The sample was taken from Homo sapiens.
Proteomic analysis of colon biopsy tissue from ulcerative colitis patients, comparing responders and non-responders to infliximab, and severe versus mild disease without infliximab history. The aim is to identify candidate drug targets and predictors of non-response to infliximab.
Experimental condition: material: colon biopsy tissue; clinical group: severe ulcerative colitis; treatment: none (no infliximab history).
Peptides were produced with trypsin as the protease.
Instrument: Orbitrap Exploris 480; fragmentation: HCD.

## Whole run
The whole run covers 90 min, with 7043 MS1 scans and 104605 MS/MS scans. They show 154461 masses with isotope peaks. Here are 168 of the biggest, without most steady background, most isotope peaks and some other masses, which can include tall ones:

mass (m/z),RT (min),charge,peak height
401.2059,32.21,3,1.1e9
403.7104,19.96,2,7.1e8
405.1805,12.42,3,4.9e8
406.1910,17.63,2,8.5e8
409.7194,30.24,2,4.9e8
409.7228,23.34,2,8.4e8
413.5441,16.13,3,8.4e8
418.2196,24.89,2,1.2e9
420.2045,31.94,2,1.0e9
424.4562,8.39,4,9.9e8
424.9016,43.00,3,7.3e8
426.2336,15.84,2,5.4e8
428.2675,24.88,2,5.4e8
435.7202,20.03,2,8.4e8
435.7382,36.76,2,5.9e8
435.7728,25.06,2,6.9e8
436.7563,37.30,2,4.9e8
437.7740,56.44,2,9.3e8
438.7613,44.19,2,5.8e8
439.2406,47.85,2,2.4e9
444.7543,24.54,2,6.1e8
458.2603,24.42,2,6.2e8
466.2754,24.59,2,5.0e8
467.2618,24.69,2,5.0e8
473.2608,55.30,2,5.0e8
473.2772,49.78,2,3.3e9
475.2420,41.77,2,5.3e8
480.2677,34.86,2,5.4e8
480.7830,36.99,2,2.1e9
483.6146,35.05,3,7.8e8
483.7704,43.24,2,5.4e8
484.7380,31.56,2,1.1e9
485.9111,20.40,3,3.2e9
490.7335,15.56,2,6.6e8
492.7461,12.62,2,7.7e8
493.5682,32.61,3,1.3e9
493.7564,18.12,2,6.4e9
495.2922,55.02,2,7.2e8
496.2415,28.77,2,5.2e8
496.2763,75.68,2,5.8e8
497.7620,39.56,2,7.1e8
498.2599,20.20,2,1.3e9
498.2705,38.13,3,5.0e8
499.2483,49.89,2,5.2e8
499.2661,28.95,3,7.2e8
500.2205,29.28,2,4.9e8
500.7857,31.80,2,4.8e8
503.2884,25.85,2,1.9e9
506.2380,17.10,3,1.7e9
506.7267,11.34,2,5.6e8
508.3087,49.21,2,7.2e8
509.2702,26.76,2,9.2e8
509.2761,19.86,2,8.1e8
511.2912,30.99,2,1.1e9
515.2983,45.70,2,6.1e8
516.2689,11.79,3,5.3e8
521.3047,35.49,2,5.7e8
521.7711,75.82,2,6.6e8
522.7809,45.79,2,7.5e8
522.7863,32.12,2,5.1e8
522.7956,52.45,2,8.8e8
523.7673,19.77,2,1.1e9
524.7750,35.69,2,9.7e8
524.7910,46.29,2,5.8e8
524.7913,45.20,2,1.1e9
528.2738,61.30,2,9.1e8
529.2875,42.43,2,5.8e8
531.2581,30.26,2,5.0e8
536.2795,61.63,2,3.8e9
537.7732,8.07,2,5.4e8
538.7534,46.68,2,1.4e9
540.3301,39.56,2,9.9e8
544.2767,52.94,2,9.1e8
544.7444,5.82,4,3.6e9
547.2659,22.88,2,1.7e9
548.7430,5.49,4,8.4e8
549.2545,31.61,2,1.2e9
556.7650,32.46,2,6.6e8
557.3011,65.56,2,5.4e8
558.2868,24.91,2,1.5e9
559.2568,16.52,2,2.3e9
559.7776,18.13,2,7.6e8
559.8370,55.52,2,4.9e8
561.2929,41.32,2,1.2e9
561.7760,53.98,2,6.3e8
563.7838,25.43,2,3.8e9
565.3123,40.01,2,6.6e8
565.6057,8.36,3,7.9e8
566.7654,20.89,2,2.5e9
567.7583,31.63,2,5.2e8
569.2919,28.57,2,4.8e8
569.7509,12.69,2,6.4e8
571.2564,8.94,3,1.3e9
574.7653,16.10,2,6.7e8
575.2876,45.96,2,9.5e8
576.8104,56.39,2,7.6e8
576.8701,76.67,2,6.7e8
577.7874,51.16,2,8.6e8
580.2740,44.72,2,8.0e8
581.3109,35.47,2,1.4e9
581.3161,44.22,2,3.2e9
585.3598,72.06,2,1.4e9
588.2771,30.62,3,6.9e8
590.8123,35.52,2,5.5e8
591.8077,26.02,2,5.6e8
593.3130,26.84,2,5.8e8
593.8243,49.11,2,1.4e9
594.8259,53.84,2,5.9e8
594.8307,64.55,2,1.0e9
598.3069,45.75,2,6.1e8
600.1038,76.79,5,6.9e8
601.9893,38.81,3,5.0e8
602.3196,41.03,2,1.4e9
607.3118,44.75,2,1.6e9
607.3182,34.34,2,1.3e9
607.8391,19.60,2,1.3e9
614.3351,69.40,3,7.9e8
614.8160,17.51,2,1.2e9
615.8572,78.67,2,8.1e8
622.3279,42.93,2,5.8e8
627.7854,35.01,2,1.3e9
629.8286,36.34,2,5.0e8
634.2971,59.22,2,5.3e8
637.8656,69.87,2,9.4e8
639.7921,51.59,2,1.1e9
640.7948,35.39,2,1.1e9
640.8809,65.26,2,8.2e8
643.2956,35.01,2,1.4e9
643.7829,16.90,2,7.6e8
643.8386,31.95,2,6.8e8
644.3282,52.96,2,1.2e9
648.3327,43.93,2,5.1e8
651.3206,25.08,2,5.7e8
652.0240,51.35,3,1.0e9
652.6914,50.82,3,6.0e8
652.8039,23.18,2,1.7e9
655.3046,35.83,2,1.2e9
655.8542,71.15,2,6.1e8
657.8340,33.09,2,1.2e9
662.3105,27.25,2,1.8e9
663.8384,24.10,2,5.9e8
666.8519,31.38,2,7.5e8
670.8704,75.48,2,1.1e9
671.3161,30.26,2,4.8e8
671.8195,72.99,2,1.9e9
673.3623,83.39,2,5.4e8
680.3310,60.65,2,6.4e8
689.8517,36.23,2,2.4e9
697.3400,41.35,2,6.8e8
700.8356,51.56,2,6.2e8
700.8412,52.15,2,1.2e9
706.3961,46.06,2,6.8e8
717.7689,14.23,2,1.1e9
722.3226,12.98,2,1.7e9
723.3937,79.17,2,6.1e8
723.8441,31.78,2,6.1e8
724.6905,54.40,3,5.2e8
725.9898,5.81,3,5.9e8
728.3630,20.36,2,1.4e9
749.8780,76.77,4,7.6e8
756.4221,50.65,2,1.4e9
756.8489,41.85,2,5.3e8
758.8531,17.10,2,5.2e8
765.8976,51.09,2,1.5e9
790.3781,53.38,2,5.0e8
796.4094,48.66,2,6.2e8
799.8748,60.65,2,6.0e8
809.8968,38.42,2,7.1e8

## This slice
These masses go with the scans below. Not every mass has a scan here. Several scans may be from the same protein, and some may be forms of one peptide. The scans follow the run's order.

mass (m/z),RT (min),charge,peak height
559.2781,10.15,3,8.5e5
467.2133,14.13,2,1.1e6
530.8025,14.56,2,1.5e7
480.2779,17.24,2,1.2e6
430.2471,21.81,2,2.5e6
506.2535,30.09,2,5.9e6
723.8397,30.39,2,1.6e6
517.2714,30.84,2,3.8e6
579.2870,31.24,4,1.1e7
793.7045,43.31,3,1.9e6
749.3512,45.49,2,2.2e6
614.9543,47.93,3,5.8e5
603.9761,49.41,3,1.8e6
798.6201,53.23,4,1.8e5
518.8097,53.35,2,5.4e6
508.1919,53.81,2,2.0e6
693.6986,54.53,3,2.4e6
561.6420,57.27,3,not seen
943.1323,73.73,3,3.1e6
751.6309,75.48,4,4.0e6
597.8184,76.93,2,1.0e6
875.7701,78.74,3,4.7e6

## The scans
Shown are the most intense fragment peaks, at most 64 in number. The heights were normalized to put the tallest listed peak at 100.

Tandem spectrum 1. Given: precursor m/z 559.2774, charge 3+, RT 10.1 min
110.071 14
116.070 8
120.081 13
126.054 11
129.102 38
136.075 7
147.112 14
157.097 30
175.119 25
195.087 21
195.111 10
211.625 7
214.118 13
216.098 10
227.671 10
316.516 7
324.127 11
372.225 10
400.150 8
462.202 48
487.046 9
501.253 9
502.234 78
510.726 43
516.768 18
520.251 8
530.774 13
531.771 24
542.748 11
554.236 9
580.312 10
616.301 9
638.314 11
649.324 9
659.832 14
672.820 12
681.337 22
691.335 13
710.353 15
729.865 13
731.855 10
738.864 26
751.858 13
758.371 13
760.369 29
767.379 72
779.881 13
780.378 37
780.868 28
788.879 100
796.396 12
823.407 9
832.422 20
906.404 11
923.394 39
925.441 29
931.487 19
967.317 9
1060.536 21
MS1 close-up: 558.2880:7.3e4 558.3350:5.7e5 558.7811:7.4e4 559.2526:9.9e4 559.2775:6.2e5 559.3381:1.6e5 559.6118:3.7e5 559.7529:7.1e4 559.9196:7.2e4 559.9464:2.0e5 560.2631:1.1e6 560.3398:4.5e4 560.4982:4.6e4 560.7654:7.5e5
Peak identities:
y1 +R: 175.119
y6: 832.422
y7 +V: 931.487
y8 +E: 1060.536
y8^2+: 530.774
y9^2+ +V: 580.312
y11^2+ +SD: 681.337
y12^2+ +T: 731.855
y13^2+ +G: 760.369
y14^2+ +G: 788.879
b2 +VG: 157.097
b3 +G: 214.118
b7: 616.301
y11-NH3^2+: 672.820
y13-NH3^2+: 751.858
y14-H2O^2+: 779.881
y14-NH3^2+: 780.378
a2: 129.102
int(GGT): 216.098
Matches:
1. VGGTSDVEVNEK(carb)KDR (prob. 0.50)
2. VGGTSDVEVNEKK(carb)DR (prob. 0.35)

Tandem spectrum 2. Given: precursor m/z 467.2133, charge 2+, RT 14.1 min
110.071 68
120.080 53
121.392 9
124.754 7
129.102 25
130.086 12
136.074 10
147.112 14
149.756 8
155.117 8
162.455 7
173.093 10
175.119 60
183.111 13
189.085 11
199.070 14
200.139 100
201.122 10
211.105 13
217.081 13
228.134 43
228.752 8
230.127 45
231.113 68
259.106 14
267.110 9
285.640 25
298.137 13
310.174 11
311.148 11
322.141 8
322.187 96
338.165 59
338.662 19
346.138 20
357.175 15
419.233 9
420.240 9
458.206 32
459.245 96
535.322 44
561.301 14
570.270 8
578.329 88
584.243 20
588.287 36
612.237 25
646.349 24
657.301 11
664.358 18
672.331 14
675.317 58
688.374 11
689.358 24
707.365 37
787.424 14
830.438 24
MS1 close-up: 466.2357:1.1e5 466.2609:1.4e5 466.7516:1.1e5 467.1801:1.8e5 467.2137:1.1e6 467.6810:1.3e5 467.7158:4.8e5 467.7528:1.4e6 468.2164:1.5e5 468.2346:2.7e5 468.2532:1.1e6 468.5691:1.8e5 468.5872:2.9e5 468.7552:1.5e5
Peak identities:
y1 +R: 175.119
y2 +F: 322.187
y3 +H: 459.245
y4 +E: 588.287
y5 +S: 675.317
y5^2+: 338.165
b2 +(pyro)-EF: 259.106
b3 +S: 346.138
b5 +EH: 612.237
y4-H2O: 570.270
y4-H2O^2+: 285.640
y5-H2O: 657.301
a2: 231.113
a5: 584.243
precursor-H2O^2+: 458.206
int(SE-CO): 189.085
int(SE-H2O): 199.070
int(SE): 217.081
int(EH): 267.110
imm H: 110.071
imm F: 120.080
Matches:
1. (pyro)-EFSEHFR (prob. 0.75)

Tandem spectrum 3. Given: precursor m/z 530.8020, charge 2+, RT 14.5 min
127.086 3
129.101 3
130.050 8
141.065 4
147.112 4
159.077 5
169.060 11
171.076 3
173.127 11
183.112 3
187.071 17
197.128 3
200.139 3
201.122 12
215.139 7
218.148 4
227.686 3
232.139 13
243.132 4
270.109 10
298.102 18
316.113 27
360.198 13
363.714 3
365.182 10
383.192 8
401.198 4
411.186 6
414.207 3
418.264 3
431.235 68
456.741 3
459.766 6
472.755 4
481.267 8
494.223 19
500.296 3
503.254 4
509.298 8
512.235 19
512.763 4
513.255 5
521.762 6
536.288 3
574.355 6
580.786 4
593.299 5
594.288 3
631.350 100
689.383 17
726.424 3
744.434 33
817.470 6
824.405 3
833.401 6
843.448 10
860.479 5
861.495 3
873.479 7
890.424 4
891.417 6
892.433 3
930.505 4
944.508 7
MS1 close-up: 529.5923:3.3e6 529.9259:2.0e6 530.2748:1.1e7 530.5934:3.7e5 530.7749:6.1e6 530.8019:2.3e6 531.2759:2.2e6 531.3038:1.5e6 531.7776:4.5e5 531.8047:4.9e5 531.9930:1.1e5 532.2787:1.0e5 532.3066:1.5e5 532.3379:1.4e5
Peak identities:
y1 +K: 147.112
y2 +A: 218.148
y4 +TV: 418.264
y6 +GV: 574.355
y7 +D: 689.383
y8 +K(carb): 860.479
y9^2+ +T: 481.267
b2 +VT: 201.122
b8: 843.448
y1-H2O: 129.101
y2-H2O: 200.139
y9-NH3: 944.508
y9-NH3^2+: 472.755
b2-H2O: 183.112
a2: 173.127
Matches:
1. VTK(carb)DGVTVAK (prob. 0.90)

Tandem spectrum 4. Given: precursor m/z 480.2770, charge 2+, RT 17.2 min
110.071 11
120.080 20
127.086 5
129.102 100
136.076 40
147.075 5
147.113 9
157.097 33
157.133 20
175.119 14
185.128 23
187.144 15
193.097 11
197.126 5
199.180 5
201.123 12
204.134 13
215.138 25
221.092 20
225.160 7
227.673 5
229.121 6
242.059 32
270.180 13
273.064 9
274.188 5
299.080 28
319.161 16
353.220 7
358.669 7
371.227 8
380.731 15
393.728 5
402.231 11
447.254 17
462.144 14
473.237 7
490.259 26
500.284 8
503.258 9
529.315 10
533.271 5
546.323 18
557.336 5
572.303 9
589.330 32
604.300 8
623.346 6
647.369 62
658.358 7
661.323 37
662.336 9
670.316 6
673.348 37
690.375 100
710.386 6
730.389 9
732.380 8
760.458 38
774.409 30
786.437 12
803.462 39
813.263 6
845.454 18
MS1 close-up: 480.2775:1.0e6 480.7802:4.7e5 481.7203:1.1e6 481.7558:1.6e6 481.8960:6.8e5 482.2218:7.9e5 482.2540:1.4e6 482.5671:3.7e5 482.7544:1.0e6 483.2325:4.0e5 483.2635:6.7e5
Peak identities:
y1 +K: 147.113
y2 +G: 204.134
y3 +D: 319.161
y4 +K(carb): 490.259
y5 +V: 589.330
y6 +T: 690.375
y7 +I: 803.462
y7^2+: 402.231
b2 +GV: 157.097
b3 +I: 270.180
b4 +T: 371.227
y4-NH3: 473.237
y5-NH3: 572.303
y6-NH3: 673.348
y7-NH3: 786.437
b4-H2O: 353.220
a2: 129.102
int(IT-CO): 187.144
int(IT-H2O): 197.126
int(TV): 201.123
int(IT): 215.138
Matches:
1. GVITVK(carb)DGK (prob. 0.90)

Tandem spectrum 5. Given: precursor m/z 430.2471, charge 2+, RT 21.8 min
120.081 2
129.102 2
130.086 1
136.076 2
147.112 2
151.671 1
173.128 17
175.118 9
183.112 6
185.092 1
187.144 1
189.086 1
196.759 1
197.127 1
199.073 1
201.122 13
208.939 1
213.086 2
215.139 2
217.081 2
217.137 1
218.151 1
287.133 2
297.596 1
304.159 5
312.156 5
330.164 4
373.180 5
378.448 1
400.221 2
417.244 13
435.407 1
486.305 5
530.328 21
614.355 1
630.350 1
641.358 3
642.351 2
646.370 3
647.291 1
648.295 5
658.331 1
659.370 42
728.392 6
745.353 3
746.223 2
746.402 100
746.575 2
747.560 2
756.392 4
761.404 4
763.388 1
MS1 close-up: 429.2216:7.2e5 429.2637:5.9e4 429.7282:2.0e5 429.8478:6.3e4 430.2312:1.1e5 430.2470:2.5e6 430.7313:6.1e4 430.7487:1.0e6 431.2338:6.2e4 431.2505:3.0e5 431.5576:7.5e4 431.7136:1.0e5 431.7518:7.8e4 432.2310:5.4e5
Peak identities:
y1 +R: 175.118
y2 +E: 304.159
y3 +I: 417.244
y4 +L: 530.328
y5 +E: 659.370
y6 +S: 746.402
b2 +IS: 201.122
b3 +E: 330.164
y2-NH3: 287.133
y3-NH3: 400.221
y5-H2O: 641.358
y6-H2O: 728.392
b2-H2O: 183.112
b3-H2O: 312.156
a2: 173.128
int(SE-CO): 189.086
int(SE): 217.081
Matches:
1. ISELIER (prob. 0.95)

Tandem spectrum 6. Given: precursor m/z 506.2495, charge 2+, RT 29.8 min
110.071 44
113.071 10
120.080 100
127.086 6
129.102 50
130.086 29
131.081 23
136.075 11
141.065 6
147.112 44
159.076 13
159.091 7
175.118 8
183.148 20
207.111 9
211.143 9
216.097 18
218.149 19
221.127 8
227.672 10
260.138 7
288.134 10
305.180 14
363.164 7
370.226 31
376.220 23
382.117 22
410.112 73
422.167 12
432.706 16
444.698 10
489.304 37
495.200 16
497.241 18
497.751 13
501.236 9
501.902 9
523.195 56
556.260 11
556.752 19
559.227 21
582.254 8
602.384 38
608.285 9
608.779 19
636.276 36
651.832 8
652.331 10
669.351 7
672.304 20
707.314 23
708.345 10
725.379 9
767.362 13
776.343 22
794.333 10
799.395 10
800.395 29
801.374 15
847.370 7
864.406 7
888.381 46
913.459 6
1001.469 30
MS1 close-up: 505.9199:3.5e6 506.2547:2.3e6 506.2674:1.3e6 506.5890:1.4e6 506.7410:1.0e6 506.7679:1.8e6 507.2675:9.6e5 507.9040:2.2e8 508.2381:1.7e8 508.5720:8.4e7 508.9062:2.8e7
Peak identities:
y1 +K: 147.112
y2 +A: 218.149
y3 +S: 305.180
y4 +A: 376.220
y5 +L: 489.304
y6 +L: 602.384
y7^2+ +H: 370.226
b3 +C(pyrocam)EH: 410.112
b4 +L: 523.195
b5 +L: 636.276
b6 +A: 707.314
y1-H2O: 129.102
y1-NH3: 130.086
b7-H2O: 776.343
b8-H2O: 847.370
a3: 382.117
a4: 495.200
a5: 608.285
precursor-H2O^2+: 497.241
int(AS-CO): 131.081
int(AS-H2O): 141.065
int(AS): 159.076
imm H: 110.071
Matches:
1. C(pyrocam)EHLLASAK (prob. 0.75)

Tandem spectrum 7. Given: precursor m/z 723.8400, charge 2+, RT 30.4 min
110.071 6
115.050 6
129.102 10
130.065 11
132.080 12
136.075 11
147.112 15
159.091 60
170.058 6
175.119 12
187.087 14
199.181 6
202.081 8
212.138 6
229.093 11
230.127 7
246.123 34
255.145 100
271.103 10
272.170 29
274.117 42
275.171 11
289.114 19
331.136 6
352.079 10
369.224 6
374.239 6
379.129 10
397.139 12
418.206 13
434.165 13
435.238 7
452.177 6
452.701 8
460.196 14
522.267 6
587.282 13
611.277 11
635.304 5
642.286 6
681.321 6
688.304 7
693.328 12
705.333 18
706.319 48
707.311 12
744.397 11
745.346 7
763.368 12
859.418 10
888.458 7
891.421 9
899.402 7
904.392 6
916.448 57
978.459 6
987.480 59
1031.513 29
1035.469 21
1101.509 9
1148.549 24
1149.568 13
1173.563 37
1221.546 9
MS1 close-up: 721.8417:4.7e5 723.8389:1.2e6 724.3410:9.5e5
Peak identities:
y1 +K: 147.112
y2 +Q: 275.171
y3 +V: 374.239
y6 +NQQ: 744.397
y7 +D: 859.418
y8 +G: 916.448
y9 +A: 987.480
y10 +W: 1173.563
y10^2+: 587.282
b2 +SW: 274.117
b3 +W: 460.196
y1-H2O: 129.102
a2: 246.123
imm W: 159.091
Matches:
1. SWWAGDNQQVQK (prob. 0.99)

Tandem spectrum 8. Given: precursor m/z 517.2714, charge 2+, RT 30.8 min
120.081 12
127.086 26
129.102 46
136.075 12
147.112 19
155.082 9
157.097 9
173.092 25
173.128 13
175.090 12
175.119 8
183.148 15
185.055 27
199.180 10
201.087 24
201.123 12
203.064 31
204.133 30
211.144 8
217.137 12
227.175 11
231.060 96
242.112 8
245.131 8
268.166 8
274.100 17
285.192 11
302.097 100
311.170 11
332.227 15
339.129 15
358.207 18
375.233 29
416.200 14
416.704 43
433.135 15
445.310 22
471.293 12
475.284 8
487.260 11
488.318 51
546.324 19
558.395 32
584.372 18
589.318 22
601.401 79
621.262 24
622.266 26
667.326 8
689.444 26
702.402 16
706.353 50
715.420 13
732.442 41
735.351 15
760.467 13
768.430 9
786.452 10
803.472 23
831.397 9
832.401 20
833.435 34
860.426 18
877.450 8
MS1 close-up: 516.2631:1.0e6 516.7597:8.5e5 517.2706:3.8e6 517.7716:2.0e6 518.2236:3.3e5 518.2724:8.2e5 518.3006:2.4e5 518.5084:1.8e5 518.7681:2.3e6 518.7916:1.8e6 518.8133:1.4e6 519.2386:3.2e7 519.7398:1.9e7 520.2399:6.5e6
Peak identities:
y1 +K: 147.112
y2 +G: 204.133
y3 +K(carb): 375.233
y4 +L: 488.318
y5 +L: 601.401
y6 +M: 732.442
y7 +A: 803.472
b2 +DD: 231.060
b3 +A: 302.097
b4 +M: 433.135
y1-H2O: 129.102
y3-NH3: 358.207
y4-NH3: 471.293
y5-NH3: 584.372
y6-NH3: 715.420
y7-NH3: 786.452
a2: 203.064
a3: 274.100
int(LL-CO): 199.180
int(ML-CO): 217.137
int(LL): 227.175
int(ML): 245.131
int(LK(carb)): 285.192
Matches:
1. DDAMLLK(carb)GK (prob. 0.90)

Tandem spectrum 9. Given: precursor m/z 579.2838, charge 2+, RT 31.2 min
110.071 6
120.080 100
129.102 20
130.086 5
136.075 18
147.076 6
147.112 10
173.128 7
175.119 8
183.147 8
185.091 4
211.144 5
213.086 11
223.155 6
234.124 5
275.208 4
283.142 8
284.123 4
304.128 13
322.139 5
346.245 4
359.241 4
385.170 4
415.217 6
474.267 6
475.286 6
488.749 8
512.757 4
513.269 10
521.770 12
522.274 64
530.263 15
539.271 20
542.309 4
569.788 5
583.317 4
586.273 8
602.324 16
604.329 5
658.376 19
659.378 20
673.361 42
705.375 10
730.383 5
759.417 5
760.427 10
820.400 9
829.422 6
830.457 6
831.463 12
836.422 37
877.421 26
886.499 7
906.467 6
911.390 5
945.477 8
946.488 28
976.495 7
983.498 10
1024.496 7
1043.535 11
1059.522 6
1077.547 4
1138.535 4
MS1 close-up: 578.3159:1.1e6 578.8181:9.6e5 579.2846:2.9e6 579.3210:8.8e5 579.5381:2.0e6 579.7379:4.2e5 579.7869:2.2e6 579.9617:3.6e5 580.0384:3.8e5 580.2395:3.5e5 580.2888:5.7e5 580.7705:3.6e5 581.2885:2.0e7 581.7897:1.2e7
Peak identities:
y1 +R: 175.119
y3 +AL: 359.241
y4 +D: 474.267
y5 +Q: 602.324
y6 +A: 673.361
y7 +Y: 836.422
y8 +F: 983.498
b3 +SSF: 322.139
b3-H2O: 304.128
a2: 147.076
imm F: 120.080
imm Y: 136.075
Matches:
1. SSFYAQDALR (prob. 0.99)
Apparently also in the isolation window: KLYHSEAFTVNFGDTEEAKK [z=4] - y1 147.112, y2 275.208, y3 346.245, y4 475.286, b4 542.309, y5 604.329, y6 705.375, y7 820.400, b7 829.422, y8 877.421, y9 1024.496, y10 1138.535

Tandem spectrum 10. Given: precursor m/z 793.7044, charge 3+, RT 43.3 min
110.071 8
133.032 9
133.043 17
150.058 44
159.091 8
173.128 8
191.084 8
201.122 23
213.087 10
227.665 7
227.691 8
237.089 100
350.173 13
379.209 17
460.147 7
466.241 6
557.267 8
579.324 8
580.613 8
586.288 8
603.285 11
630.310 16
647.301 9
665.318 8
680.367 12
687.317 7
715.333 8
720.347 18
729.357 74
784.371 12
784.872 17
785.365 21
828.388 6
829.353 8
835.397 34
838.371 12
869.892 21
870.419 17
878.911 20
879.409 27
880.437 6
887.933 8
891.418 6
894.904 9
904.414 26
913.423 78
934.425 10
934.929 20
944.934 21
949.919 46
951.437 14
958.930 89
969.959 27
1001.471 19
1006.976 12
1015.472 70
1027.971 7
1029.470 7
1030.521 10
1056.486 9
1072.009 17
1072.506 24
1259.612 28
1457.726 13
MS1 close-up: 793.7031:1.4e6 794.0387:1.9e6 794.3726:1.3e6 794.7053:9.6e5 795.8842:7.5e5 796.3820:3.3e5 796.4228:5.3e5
Peak identities:
y1 +M: 150.058
y2 +S: 237.089
y3 +I: 350.173
b3 +IQH: 379.209
b4 +S: 466.241
b5 +I: 579.324
b6 +T: 680.367
b11: 1259.612
b11^2+: 630.310
b13 +PT: 1457.726
b13^2+: 729.357
b15^2+ +PD: 835.397
b16^2+ +S: 878.911
b17^2+ +C(cam): 958.930
b18^2+ +I: 1015.472
b19^2+ +I: 1072.009
b10-H2O^2+: 557.267
b13-H2O^2+: 720.347
b17-H2O^2+: 949.919
int(SI-CO): 173.128
int(SI): 201.122
int(PD): 213.087
int(PDSC(cam)): 460.147
imm H: 110.071
imm C(cam): 133.043
b16^2+ 13C: 879.409
b19^2+ 13C: 1072.506
Matches:
1. IQHSITAQDHQPTPDSC(cam)IISM (prob. 0.99)

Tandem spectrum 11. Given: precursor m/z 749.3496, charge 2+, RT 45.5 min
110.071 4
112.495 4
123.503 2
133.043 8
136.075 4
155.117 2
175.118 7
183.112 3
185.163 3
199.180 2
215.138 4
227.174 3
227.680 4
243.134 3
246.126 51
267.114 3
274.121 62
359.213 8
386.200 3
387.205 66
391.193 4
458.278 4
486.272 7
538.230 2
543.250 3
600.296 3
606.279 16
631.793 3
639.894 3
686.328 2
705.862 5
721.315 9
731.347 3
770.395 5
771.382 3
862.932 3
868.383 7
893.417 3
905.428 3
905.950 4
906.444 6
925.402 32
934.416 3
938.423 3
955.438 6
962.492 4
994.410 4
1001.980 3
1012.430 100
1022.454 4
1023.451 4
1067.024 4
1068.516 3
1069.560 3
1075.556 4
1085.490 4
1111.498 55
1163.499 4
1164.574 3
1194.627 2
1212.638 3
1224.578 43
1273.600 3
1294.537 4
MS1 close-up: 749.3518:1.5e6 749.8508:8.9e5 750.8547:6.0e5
Peak identities:
y1 +R: 175.118
y3 +SE: 391.193
y5 +SQ: 606.279
y6 +D: 721.315
y7 +F: 868.383
y8 +G: 925.402
y9 +S: 1012.430
y10 +V: 1111.498
y11 +L: 1224.578
b2 +C(cam)L: 274.121
b3 +L: 387.205
b4 +V: 486.272
y9-H2O: 994.410
a1: 133.043
a2: 246.126
a3: 359.213
a4: 458.278
int(LL-CO): 199.180
int(LL): 227.174
Matches:
1. C(cam)LLVSGFDSQSER (prob. 0.99)

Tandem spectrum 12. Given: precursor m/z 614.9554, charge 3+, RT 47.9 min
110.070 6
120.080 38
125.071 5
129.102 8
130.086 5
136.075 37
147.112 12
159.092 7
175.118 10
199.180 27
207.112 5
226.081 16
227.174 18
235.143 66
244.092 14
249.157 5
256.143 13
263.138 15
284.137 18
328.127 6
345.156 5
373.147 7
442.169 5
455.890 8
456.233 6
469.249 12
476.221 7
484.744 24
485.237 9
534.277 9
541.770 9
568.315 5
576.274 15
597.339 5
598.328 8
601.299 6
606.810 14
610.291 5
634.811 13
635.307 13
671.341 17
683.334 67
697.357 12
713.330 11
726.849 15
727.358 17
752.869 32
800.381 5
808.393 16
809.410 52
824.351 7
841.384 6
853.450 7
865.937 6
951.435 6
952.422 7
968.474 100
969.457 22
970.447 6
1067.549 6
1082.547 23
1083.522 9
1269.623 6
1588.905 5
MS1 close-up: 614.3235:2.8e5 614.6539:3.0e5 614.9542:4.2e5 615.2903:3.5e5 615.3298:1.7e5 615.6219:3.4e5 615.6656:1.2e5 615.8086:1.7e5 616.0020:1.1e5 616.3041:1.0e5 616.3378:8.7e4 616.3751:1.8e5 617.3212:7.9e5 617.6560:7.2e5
Peak identities:
y1 +K: 147.112
y5: 576.274
y6 +H: 713.330
y7 +Q: 841.384
y8 +Q: 969.457
y8^2+: 485.237
y9 +I: 1082.547
y9^2+: 541.770
y10^2+ +W: 634.811
y11^2+ +P: 683.334
y12^2+ +S: 726.849
y13^2+ +F: 800.381
b2 +EN: 244.092
y1-H2O: 129.102
y1-NH3: 130.086
y8-H2O: 951.435
y8-NH3: 952.422
y8-H2O^2+: 476.221
b2-H2O: 226.081
b3-H2O: 373.147
imm H: 110.070
imm F: 120.080
imm W: 159.092
y10^2+ 13C: 635.307
Matches:
1. ENFSPWIQQHGGWEK (prob. 0.99)

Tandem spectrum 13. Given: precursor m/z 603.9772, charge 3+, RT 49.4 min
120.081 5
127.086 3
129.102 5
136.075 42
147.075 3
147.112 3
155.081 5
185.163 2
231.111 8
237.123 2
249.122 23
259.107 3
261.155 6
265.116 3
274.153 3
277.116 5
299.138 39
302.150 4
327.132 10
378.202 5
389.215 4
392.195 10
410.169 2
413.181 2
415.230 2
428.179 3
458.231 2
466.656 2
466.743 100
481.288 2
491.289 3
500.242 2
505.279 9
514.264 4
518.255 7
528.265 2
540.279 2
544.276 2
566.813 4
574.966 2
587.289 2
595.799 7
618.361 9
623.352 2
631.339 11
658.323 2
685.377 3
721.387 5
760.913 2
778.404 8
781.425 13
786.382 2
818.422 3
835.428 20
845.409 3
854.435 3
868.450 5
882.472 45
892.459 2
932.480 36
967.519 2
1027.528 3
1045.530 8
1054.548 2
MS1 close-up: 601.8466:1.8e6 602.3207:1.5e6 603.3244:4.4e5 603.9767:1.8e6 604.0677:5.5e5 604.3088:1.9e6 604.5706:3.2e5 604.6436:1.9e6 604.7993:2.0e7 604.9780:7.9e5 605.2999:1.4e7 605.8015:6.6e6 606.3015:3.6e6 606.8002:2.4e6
Peak identities:
y1 +K: 147.112
y3 +NQ: 389.215
y4 +E: 518.255
y5 +L: 631.339
y6 +F: 778.404
y7 +G: 835.428
y8 +P: 932.480
y8^2+: 466.743
y9^2+ +F: 540.279
y1-H2O: 129.102
y4-H2O: 500.242
y8-NH3^2+: 458.231
y10-H2O^2+: 595.799
a2: 185.163
int(FPG): 302.150
int(PGFL): 415.230
int(PGFLE): 544.276
imm F: 120.081
Matches:
1. VLMEKEFPGFLENQK selected as M+1 (prob. 0.90)

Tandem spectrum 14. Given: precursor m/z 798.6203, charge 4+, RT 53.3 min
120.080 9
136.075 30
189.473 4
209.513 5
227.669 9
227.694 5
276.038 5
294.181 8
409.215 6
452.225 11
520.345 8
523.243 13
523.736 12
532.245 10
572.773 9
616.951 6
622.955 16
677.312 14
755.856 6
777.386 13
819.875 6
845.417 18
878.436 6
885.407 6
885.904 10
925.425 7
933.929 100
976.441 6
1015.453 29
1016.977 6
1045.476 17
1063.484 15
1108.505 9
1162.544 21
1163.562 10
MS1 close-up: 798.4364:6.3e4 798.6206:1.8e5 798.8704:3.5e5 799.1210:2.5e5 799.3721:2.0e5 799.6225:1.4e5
Peak identities:
y3 +YNR: 452.225
y6 +PLD: 777.386
y7 +T: 878.436
y12^2+: 755.856
y13^2+ +Q: 819.875
y14^2+ +M: 885.407
y15^2+ +P: 933.929
y15^3+: 622.955
y16^2+ +Y: 1015.453
y16^3+: 677.312
y18^2+ +SV: 1108.505
b7: 845.417
b8 +M: 976.441
b9 +S: 1063.484
b9^2+: 532.245
b10 +V: 1162.544
y15-NH3^2+: 925.425
b9-H2O: 1045.476
b9-H2O^2+: 523.243
b9-NH3^2+: 523.736
b10-H2O^2+: 572.773
imm F: 120.080
imm Y: 136.075
y14^2+ 13C: 885.904
Matches:
1. LRPEDSFMSVYPMQTEHHQTPLDYNR (prob. 0.90)

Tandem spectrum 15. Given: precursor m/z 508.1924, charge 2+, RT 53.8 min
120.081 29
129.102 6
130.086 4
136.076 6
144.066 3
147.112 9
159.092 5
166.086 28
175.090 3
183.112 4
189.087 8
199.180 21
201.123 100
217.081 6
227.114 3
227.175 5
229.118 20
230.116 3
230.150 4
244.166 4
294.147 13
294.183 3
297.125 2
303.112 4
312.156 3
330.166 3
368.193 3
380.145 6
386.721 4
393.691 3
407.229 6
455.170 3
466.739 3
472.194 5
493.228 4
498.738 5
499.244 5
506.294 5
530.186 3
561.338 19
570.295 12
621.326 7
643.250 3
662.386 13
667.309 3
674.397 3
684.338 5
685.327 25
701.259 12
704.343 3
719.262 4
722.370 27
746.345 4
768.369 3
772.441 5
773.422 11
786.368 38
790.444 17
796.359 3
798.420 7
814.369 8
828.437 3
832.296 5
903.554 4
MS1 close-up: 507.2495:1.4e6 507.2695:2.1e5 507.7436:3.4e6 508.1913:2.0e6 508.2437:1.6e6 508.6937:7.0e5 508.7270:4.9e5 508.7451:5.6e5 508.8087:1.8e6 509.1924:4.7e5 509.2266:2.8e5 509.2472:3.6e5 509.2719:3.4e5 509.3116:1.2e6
Peak identities:
y1 +F: 166.086
y2 +M: 297.125
b4: 303.112
b10: 719.262
b7-H2O: 530.186
b10-H2O: 701.259
b11-H2O: 832.296
imm F: 120.081
Matches:
1. GGMGGGMGGGMF (prob. 0.65)

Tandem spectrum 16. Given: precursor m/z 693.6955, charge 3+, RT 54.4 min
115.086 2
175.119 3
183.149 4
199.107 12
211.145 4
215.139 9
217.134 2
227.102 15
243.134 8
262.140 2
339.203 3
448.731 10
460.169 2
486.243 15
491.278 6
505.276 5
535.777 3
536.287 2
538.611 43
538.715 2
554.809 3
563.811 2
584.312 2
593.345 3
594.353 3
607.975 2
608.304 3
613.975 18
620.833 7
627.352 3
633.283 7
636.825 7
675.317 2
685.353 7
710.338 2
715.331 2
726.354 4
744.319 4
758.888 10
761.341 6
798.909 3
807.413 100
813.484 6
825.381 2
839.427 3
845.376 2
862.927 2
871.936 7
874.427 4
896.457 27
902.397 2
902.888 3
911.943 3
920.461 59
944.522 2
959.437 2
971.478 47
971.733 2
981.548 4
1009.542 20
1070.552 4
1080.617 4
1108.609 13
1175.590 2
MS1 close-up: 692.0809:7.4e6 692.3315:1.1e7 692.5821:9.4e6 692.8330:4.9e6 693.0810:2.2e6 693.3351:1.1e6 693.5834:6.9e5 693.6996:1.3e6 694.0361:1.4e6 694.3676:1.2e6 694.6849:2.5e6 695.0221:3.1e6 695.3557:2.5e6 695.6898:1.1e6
Peak identities:
y2 +DK: 262.140
y6: 633.283
y7 +Q: 761.341
y8 +L: 874.427
y9 +P: 971.478
y9^2+: 486.243
y10 +V: 1070.552
y10^2+: 535.777
y12^2+ +GI: 620.833
b7: 726.354
b9 +LG: 896.457
b9^2+: 448.731
b10 +I: 1009.542
b10^2+: 505.276
b11 +V: 1108.609
b11^2+: 554.809
y7-NH3: 744.319
a10: 981.548
a11: 1080.617
int(PLQ): 339.203
Matches:
1. NSDRPGVLGIVPLQGQGEDK (prob. 0.90)

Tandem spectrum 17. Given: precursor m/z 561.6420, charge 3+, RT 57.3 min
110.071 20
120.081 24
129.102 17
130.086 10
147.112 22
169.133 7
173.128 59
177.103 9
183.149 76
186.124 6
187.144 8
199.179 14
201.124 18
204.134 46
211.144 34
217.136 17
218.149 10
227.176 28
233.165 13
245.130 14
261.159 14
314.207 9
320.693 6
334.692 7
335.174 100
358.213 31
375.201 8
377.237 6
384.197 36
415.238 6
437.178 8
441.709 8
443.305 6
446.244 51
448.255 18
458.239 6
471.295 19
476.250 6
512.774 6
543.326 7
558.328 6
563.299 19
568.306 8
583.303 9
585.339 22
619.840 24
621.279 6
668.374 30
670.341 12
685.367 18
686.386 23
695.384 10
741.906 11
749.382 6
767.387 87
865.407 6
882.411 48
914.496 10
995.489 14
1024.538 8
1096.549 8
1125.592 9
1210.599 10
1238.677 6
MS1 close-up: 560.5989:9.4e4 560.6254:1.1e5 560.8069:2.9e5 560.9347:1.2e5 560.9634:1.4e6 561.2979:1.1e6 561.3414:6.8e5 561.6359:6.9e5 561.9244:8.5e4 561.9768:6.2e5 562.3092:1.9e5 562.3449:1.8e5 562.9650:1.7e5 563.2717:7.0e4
Peak identities:
y1 +K: 147.112
y4 +PQV: 471.295
y6 +HS: 695.384
y9 +TDL: 1024.538
y9^2+: 512.774
y11 +LT: 1238.677
y11^2+: 619.840
y12^2+ +M: 685.367
y13^2+ +I: 741.906
b2 +SI: 201.124
b3 +I: 314.207
b5 +ML: 558.328
b10: 1125.592
b10^2+: 563.299
y1-H2O: 129.102
y1-NH3: 130.086
a2: 173.128
int(IIM): 358.213
imm H: 110.071
Matches:
1. SIIMLTTDLHSPQVK (prob. 0.99)

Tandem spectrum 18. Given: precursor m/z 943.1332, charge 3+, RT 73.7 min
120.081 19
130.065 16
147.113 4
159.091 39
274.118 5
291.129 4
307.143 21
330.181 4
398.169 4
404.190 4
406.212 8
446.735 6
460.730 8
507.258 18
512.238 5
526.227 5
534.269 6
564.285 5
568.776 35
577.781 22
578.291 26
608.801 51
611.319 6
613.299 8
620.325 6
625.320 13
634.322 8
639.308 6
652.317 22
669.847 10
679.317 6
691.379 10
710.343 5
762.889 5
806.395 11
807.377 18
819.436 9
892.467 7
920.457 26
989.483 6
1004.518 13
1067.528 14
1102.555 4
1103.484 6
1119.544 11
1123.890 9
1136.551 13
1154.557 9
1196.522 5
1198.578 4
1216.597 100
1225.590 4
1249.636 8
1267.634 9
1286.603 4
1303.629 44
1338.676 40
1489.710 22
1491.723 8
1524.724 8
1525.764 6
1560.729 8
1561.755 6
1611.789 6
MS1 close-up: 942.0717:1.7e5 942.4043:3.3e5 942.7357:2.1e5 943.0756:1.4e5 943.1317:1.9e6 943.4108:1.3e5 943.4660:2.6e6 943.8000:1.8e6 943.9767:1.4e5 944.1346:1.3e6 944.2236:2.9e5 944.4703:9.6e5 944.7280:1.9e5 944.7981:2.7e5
Peak identities:
y1 +K: 147.113
y2 +C(cam): 307.143
y3 +V: 406.212
y4 +T: 507.258
y5 +A: 578.291
y6 +L: 691.379
y7 +Q: 819.436
y9 +GQ: 1004.518
y10 +D: 1119.544
y11 +P: 1216.597
y11^2+: 608.801
y12 +S: 1303.629
y12^2+: 652.317
y13 +W: 1489.710
y14 +A: 1560.729
b5: 564.285
b6 +D: 679.317
b7 +Q: 807.377
b7^2+: 404.190
b8 +I: 920.457
b8^2+: 460.730
b9 +F: 1067.528
b9^2+: 534.269
b10 +S: 1154.557
b10^2+: 577.781
b11 +L: 1267.634
b11^2+: 634.322
b12 +A: 1338.676
b12^2+: 669.847
b13^2+ +W: 762.889
b14 +S: 1611.789
b14^2+: 806.395
y11-H2O: 1198.578
y12-NH3: 1286.603
b10-H2O: 1136.551
b10-H2O^2+: 568.776
b11-H2O: 1249.636
b11-H2O^2+: 625.320
a8: 892.467
int(WS): 274.118
int(PDGQ): 398.169
int(PDGQQ): 526.227
int(PDGQQL): 639.308
imm F: 120.081
imm W: 159.091
Matches:
1. LQGHQDQIFSLAWSPDGQQLATVC(cam)K (prob. 0.99)

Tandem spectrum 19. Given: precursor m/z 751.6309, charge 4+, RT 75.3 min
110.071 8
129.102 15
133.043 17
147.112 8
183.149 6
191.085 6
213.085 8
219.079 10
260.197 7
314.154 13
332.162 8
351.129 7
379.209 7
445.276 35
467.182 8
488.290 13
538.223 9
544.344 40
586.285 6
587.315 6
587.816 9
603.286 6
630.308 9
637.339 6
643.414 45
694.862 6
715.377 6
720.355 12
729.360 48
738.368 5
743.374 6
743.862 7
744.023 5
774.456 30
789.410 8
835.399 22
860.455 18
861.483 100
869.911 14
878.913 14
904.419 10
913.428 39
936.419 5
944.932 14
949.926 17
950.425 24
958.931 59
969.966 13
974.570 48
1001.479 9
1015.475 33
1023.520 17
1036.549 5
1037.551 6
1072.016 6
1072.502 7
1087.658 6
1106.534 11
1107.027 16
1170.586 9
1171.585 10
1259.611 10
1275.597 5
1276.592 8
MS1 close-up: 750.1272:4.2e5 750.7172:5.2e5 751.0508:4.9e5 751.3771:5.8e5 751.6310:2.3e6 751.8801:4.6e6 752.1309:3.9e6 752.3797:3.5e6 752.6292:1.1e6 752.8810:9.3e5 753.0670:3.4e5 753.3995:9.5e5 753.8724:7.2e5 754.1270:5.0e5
Relative to scan 10, this peptide measures about 624.40 Da heavier. Shared peaks include that scan's b11, b11^2+, b13^2+, b15^2+, b16^2+, b17^2+, b18^2+ and b19^2+. Moved by the same mass: that scan's y1 to 774.456 (y7 here), y2 to 861.483 (y8 here), y3 to 974.570 (y9 here).
Peak identities:
y1 +K: 147.112
y2 +L: 260.197
y4 +GQ: 445.276
y5 +V: 544.344
y6 +V: 643.414
y7 +M: 774.456
y8 +S: 861.483
y9 +I: 974.570
y10 +I: 1087.658
b3 +IQH: 379.209
b11: 1259.611
b11^2+: 630.308
b13^2+ +PT: 729.360
b15^2+ +PD: 835.399
b16^2+ +S: 878.913
b16^3+: 586.285
b17^2+ +C(cam): 958.931
b18^2+ +I: 1015.475
b19^2+ +I: 1072.016
b20^3+ +S: 744.023
y1-H2O: 129.102
b13-H2O^2+: 720.355
b16-H2O^2+: 869.911
b17-H2O^2+: 949.926
b17-NH3^2+: 950.425
b20-H2O^2+: 1106.534
b20-NH3^2+: 1107.027
int(SM-CO): 191.085
int(PD): 213.085
int(SM): 219.079
int(ISM-H2O): 314.154
int(ISM): 332.162
imm H: 110.071
imm C(cam): 133.043
Matches:
1. IQHSITAQDHQPTPDSC(cam)IISMVVGQLK (prob. 0.99)

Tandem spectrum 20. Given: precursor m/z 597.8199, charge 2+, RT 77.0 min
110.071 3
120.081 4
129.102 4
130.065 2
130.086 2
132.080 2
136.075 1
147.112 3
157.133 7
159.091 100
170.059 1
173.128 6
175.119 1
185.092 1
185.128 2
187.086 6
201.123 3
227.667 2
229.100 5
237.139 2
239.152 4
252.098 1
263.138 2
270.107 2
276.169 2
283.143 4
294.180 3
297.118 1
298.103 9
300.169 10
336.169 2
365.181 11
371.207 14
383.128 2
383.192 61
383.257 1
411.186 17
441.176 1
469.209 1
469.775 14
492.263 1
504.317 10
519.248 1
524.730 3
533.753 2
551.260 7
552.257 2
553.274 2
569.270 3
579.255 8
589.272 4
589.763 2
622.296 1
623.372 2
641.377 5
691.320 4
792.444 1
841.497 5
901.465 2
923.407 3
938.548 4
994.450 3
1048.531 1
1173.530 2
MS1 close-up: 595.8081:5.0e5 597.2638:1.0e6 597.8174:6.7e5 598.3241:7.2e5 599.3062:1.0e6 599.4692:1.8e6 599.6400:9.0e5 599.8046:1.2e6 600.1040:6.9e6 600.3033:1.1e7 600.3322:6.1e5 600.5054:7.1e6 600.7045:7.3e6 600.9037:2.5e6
Peak identities:
y1 +K: 147.112
y2 +F: 294.180
y4 +PI: 504.317
y5 +H: 641.377
y7 +SI: 841.497
y8 +P: 938.548
y8^2+: 469.775
b4: 441.176
b6 +IH: 691.320
b8 +PI: 901.465
b9 +F: 1048.531
y1-H2O: 129.102
y1-NH3: 130.086
y2-H2O: 276.169
a2: 229.100
imm H: 110.071
imm F: 120.081
Matches:
1. C(pyrocam)LPSIHPIFK (prob. 0.75)

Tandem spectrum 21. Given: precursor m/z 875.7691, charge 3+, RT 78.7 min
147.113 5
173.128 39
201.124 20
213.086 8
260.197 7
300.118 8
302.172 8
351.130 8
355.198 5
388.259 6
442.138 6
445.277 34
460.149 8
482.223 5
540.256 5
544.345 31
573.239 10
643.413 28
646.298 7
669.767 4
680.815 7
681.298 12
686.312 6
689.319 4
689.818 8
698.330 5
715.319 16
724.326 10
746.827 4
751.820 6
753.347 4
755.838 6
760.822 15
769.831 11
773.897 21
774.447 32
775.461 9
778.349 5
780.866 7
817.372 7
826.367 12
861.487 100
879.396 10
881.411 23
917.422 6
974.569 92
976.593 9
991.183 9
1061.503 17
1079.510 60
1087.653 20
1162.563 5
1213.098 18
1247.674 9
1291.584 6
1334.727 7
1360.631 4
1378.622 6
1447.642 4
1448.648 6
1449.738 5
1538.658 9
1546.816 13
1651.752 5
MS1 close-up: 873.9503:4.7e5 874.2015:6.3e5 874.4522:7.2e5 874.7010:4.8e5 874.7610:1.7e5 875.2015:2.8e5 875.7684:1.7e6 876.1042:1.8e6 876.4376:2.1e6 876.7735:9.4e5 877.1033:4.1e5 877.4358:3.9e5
Relative to scan 19, the neutral mass is about 378.21 Da lighter. Shared peaks include that scan's y2, y4, y5, y6, y7, y8, y9 and y10. Shifted by that mass, divided by the ion's charge: scan 19's b11 to 881.411 (b8 here), b13^2+ to 540.256 (b10^2+ here), b15^2+ to 646.298 (b12^2+ here), b16^2+ to 689.818 (b13^2+ here), b17^2+ to 769.831 (b14^2+ here).
Peak identities:
y1 +K: 147.113
y2 +L: 260.197
y3 +Q: 388.259
y4 +G: 445.277
y5 +V: 544.345
y6 +V: 643.413
y7 +M: 774.447
y8 +S: 861.487
y9 +I: 974.569
y10 +I: 1087.653
y11 +C(cam): 1247.674
y12 +S: 1334.727
y13 +D: 1449.738
y14 +P: 1546.816
y14^2+: 773.897
y21^2+: 1162.563
y22^2+ +T: 1213.098
b2 +SI: 201.124
b3 +T: 302.172
b7: 753.347
b8 +Q: 881.411
b10 +PT: 1079.510
b10^2+: 540.256
b12 +PD: 1291.584
b12^2+: 646.298
b13 +S: 1378.622
b13^2+: 689.818
b14 +C(cam): 1538.658
b14^2+: 769.831
b15 +I: 1651.752
b15^2+: 826.367
b4-H2O: 355.198
b10-H2O: 1061.503
b13-H2O: 1360.631
b13-H2O^2+: 680.815
b13-NH3^2+: 681.298
b14-H2O^2+: 760.822
b15-H2O^2+: 817.372
b17-H2O^2+: 917.422
a2: 173.128
int(PD): 213.086
int(PDS): 300.118
int(PDSC(cam)): 460.149
Matches:
1. SITAQDHQPTPDSC(cam)IISMVVGQLK (prob. 0.99)

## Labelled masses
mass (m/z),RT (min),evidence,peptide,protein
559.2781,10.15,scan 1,VGGTSDVEVNEK(carb)KDR (site uncertain),HSPD1
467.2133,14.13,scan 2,(pyro)-EFSEHFR (uncertain),"ECE1, if the peptide is right"
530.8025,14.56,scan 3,VTK(carb)DGVTVAK,HSPD1
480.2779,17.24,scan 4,GVITVK(carb)DGK,HSPD1
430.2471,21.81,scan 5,ISELIER,FKBP15 (or a close relative)
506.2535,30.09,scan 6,C(pyrocam)EHLLASAK (uncertain),"FKBP15, if the peptide is right"
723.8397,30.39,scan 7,SWWAGDNQQVQK,CORO7
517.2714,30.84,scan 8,DDAMLLK(carb)GK,HSPD1
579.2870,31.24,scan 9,SSFYAQDALR,ALOX15
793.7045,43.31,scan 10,IQHSITAQDHQPTPDSC(cam)IISM,NUTF2
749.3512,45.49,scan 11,C(cam)LLVSGFDSQSER,CORO7
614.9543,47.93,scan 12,ENFSPWIQQHGGWEK,BCL2L14
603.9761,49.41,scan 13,VLMEKEFPGFLENQK selected as M+1,S100A10
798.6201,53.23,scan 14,LRPEDSFMSVYPMQTEHHQTPLDYNR,STAG2
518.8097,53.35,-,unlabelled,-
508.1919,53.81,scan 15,GGMGGGMGGGMF (uncertain),"HSPD1, if the peptide is right"
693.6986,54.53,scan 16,NSDRPGVLGIVPLQGQGEDK,CORO7
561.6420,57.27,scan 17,SIIMLTTDLHSPQVK,ARFGEF1 (or a close relative)
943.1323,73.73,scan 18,LQGHQDQIFSLAWSPDGQQLATVC(cam)K,CORO7
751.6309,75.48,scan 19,IQHSITAQDHQPTPDSC(cam)IISMVVGQLK,NUTF2
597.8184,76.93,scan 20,C(pyrocam)LPSIHPIFK (uncertain),"ALOX15, if the peptide is right"
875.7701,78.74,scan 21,SITAQDHQPTPDSC(cam)IISMVVGQLK,NUTF2

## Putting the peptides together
- Scans 1, 3, 4 and 8: 4 peptides of 60 kDa heat shock protein, mitochondrial (HSPD1, P10809). These scans cover residues 73-82, 197-205, 353-361 and 406-420 of its 573 residues. Scan 15 may belong here too.
- Scans 7, 11, 16 and 18: 4 peptides of Coronin-7 (CORO7, P57737). These scans cover residues 48-67, 371-382, 633-657 and 695-707 of its 925 residues.
- Scans 10, 19 and 21: 3 peptides of Nuclear transport factor 2 (NUTF2, P61970). These scans cover residues 64-90 of its 127 residues.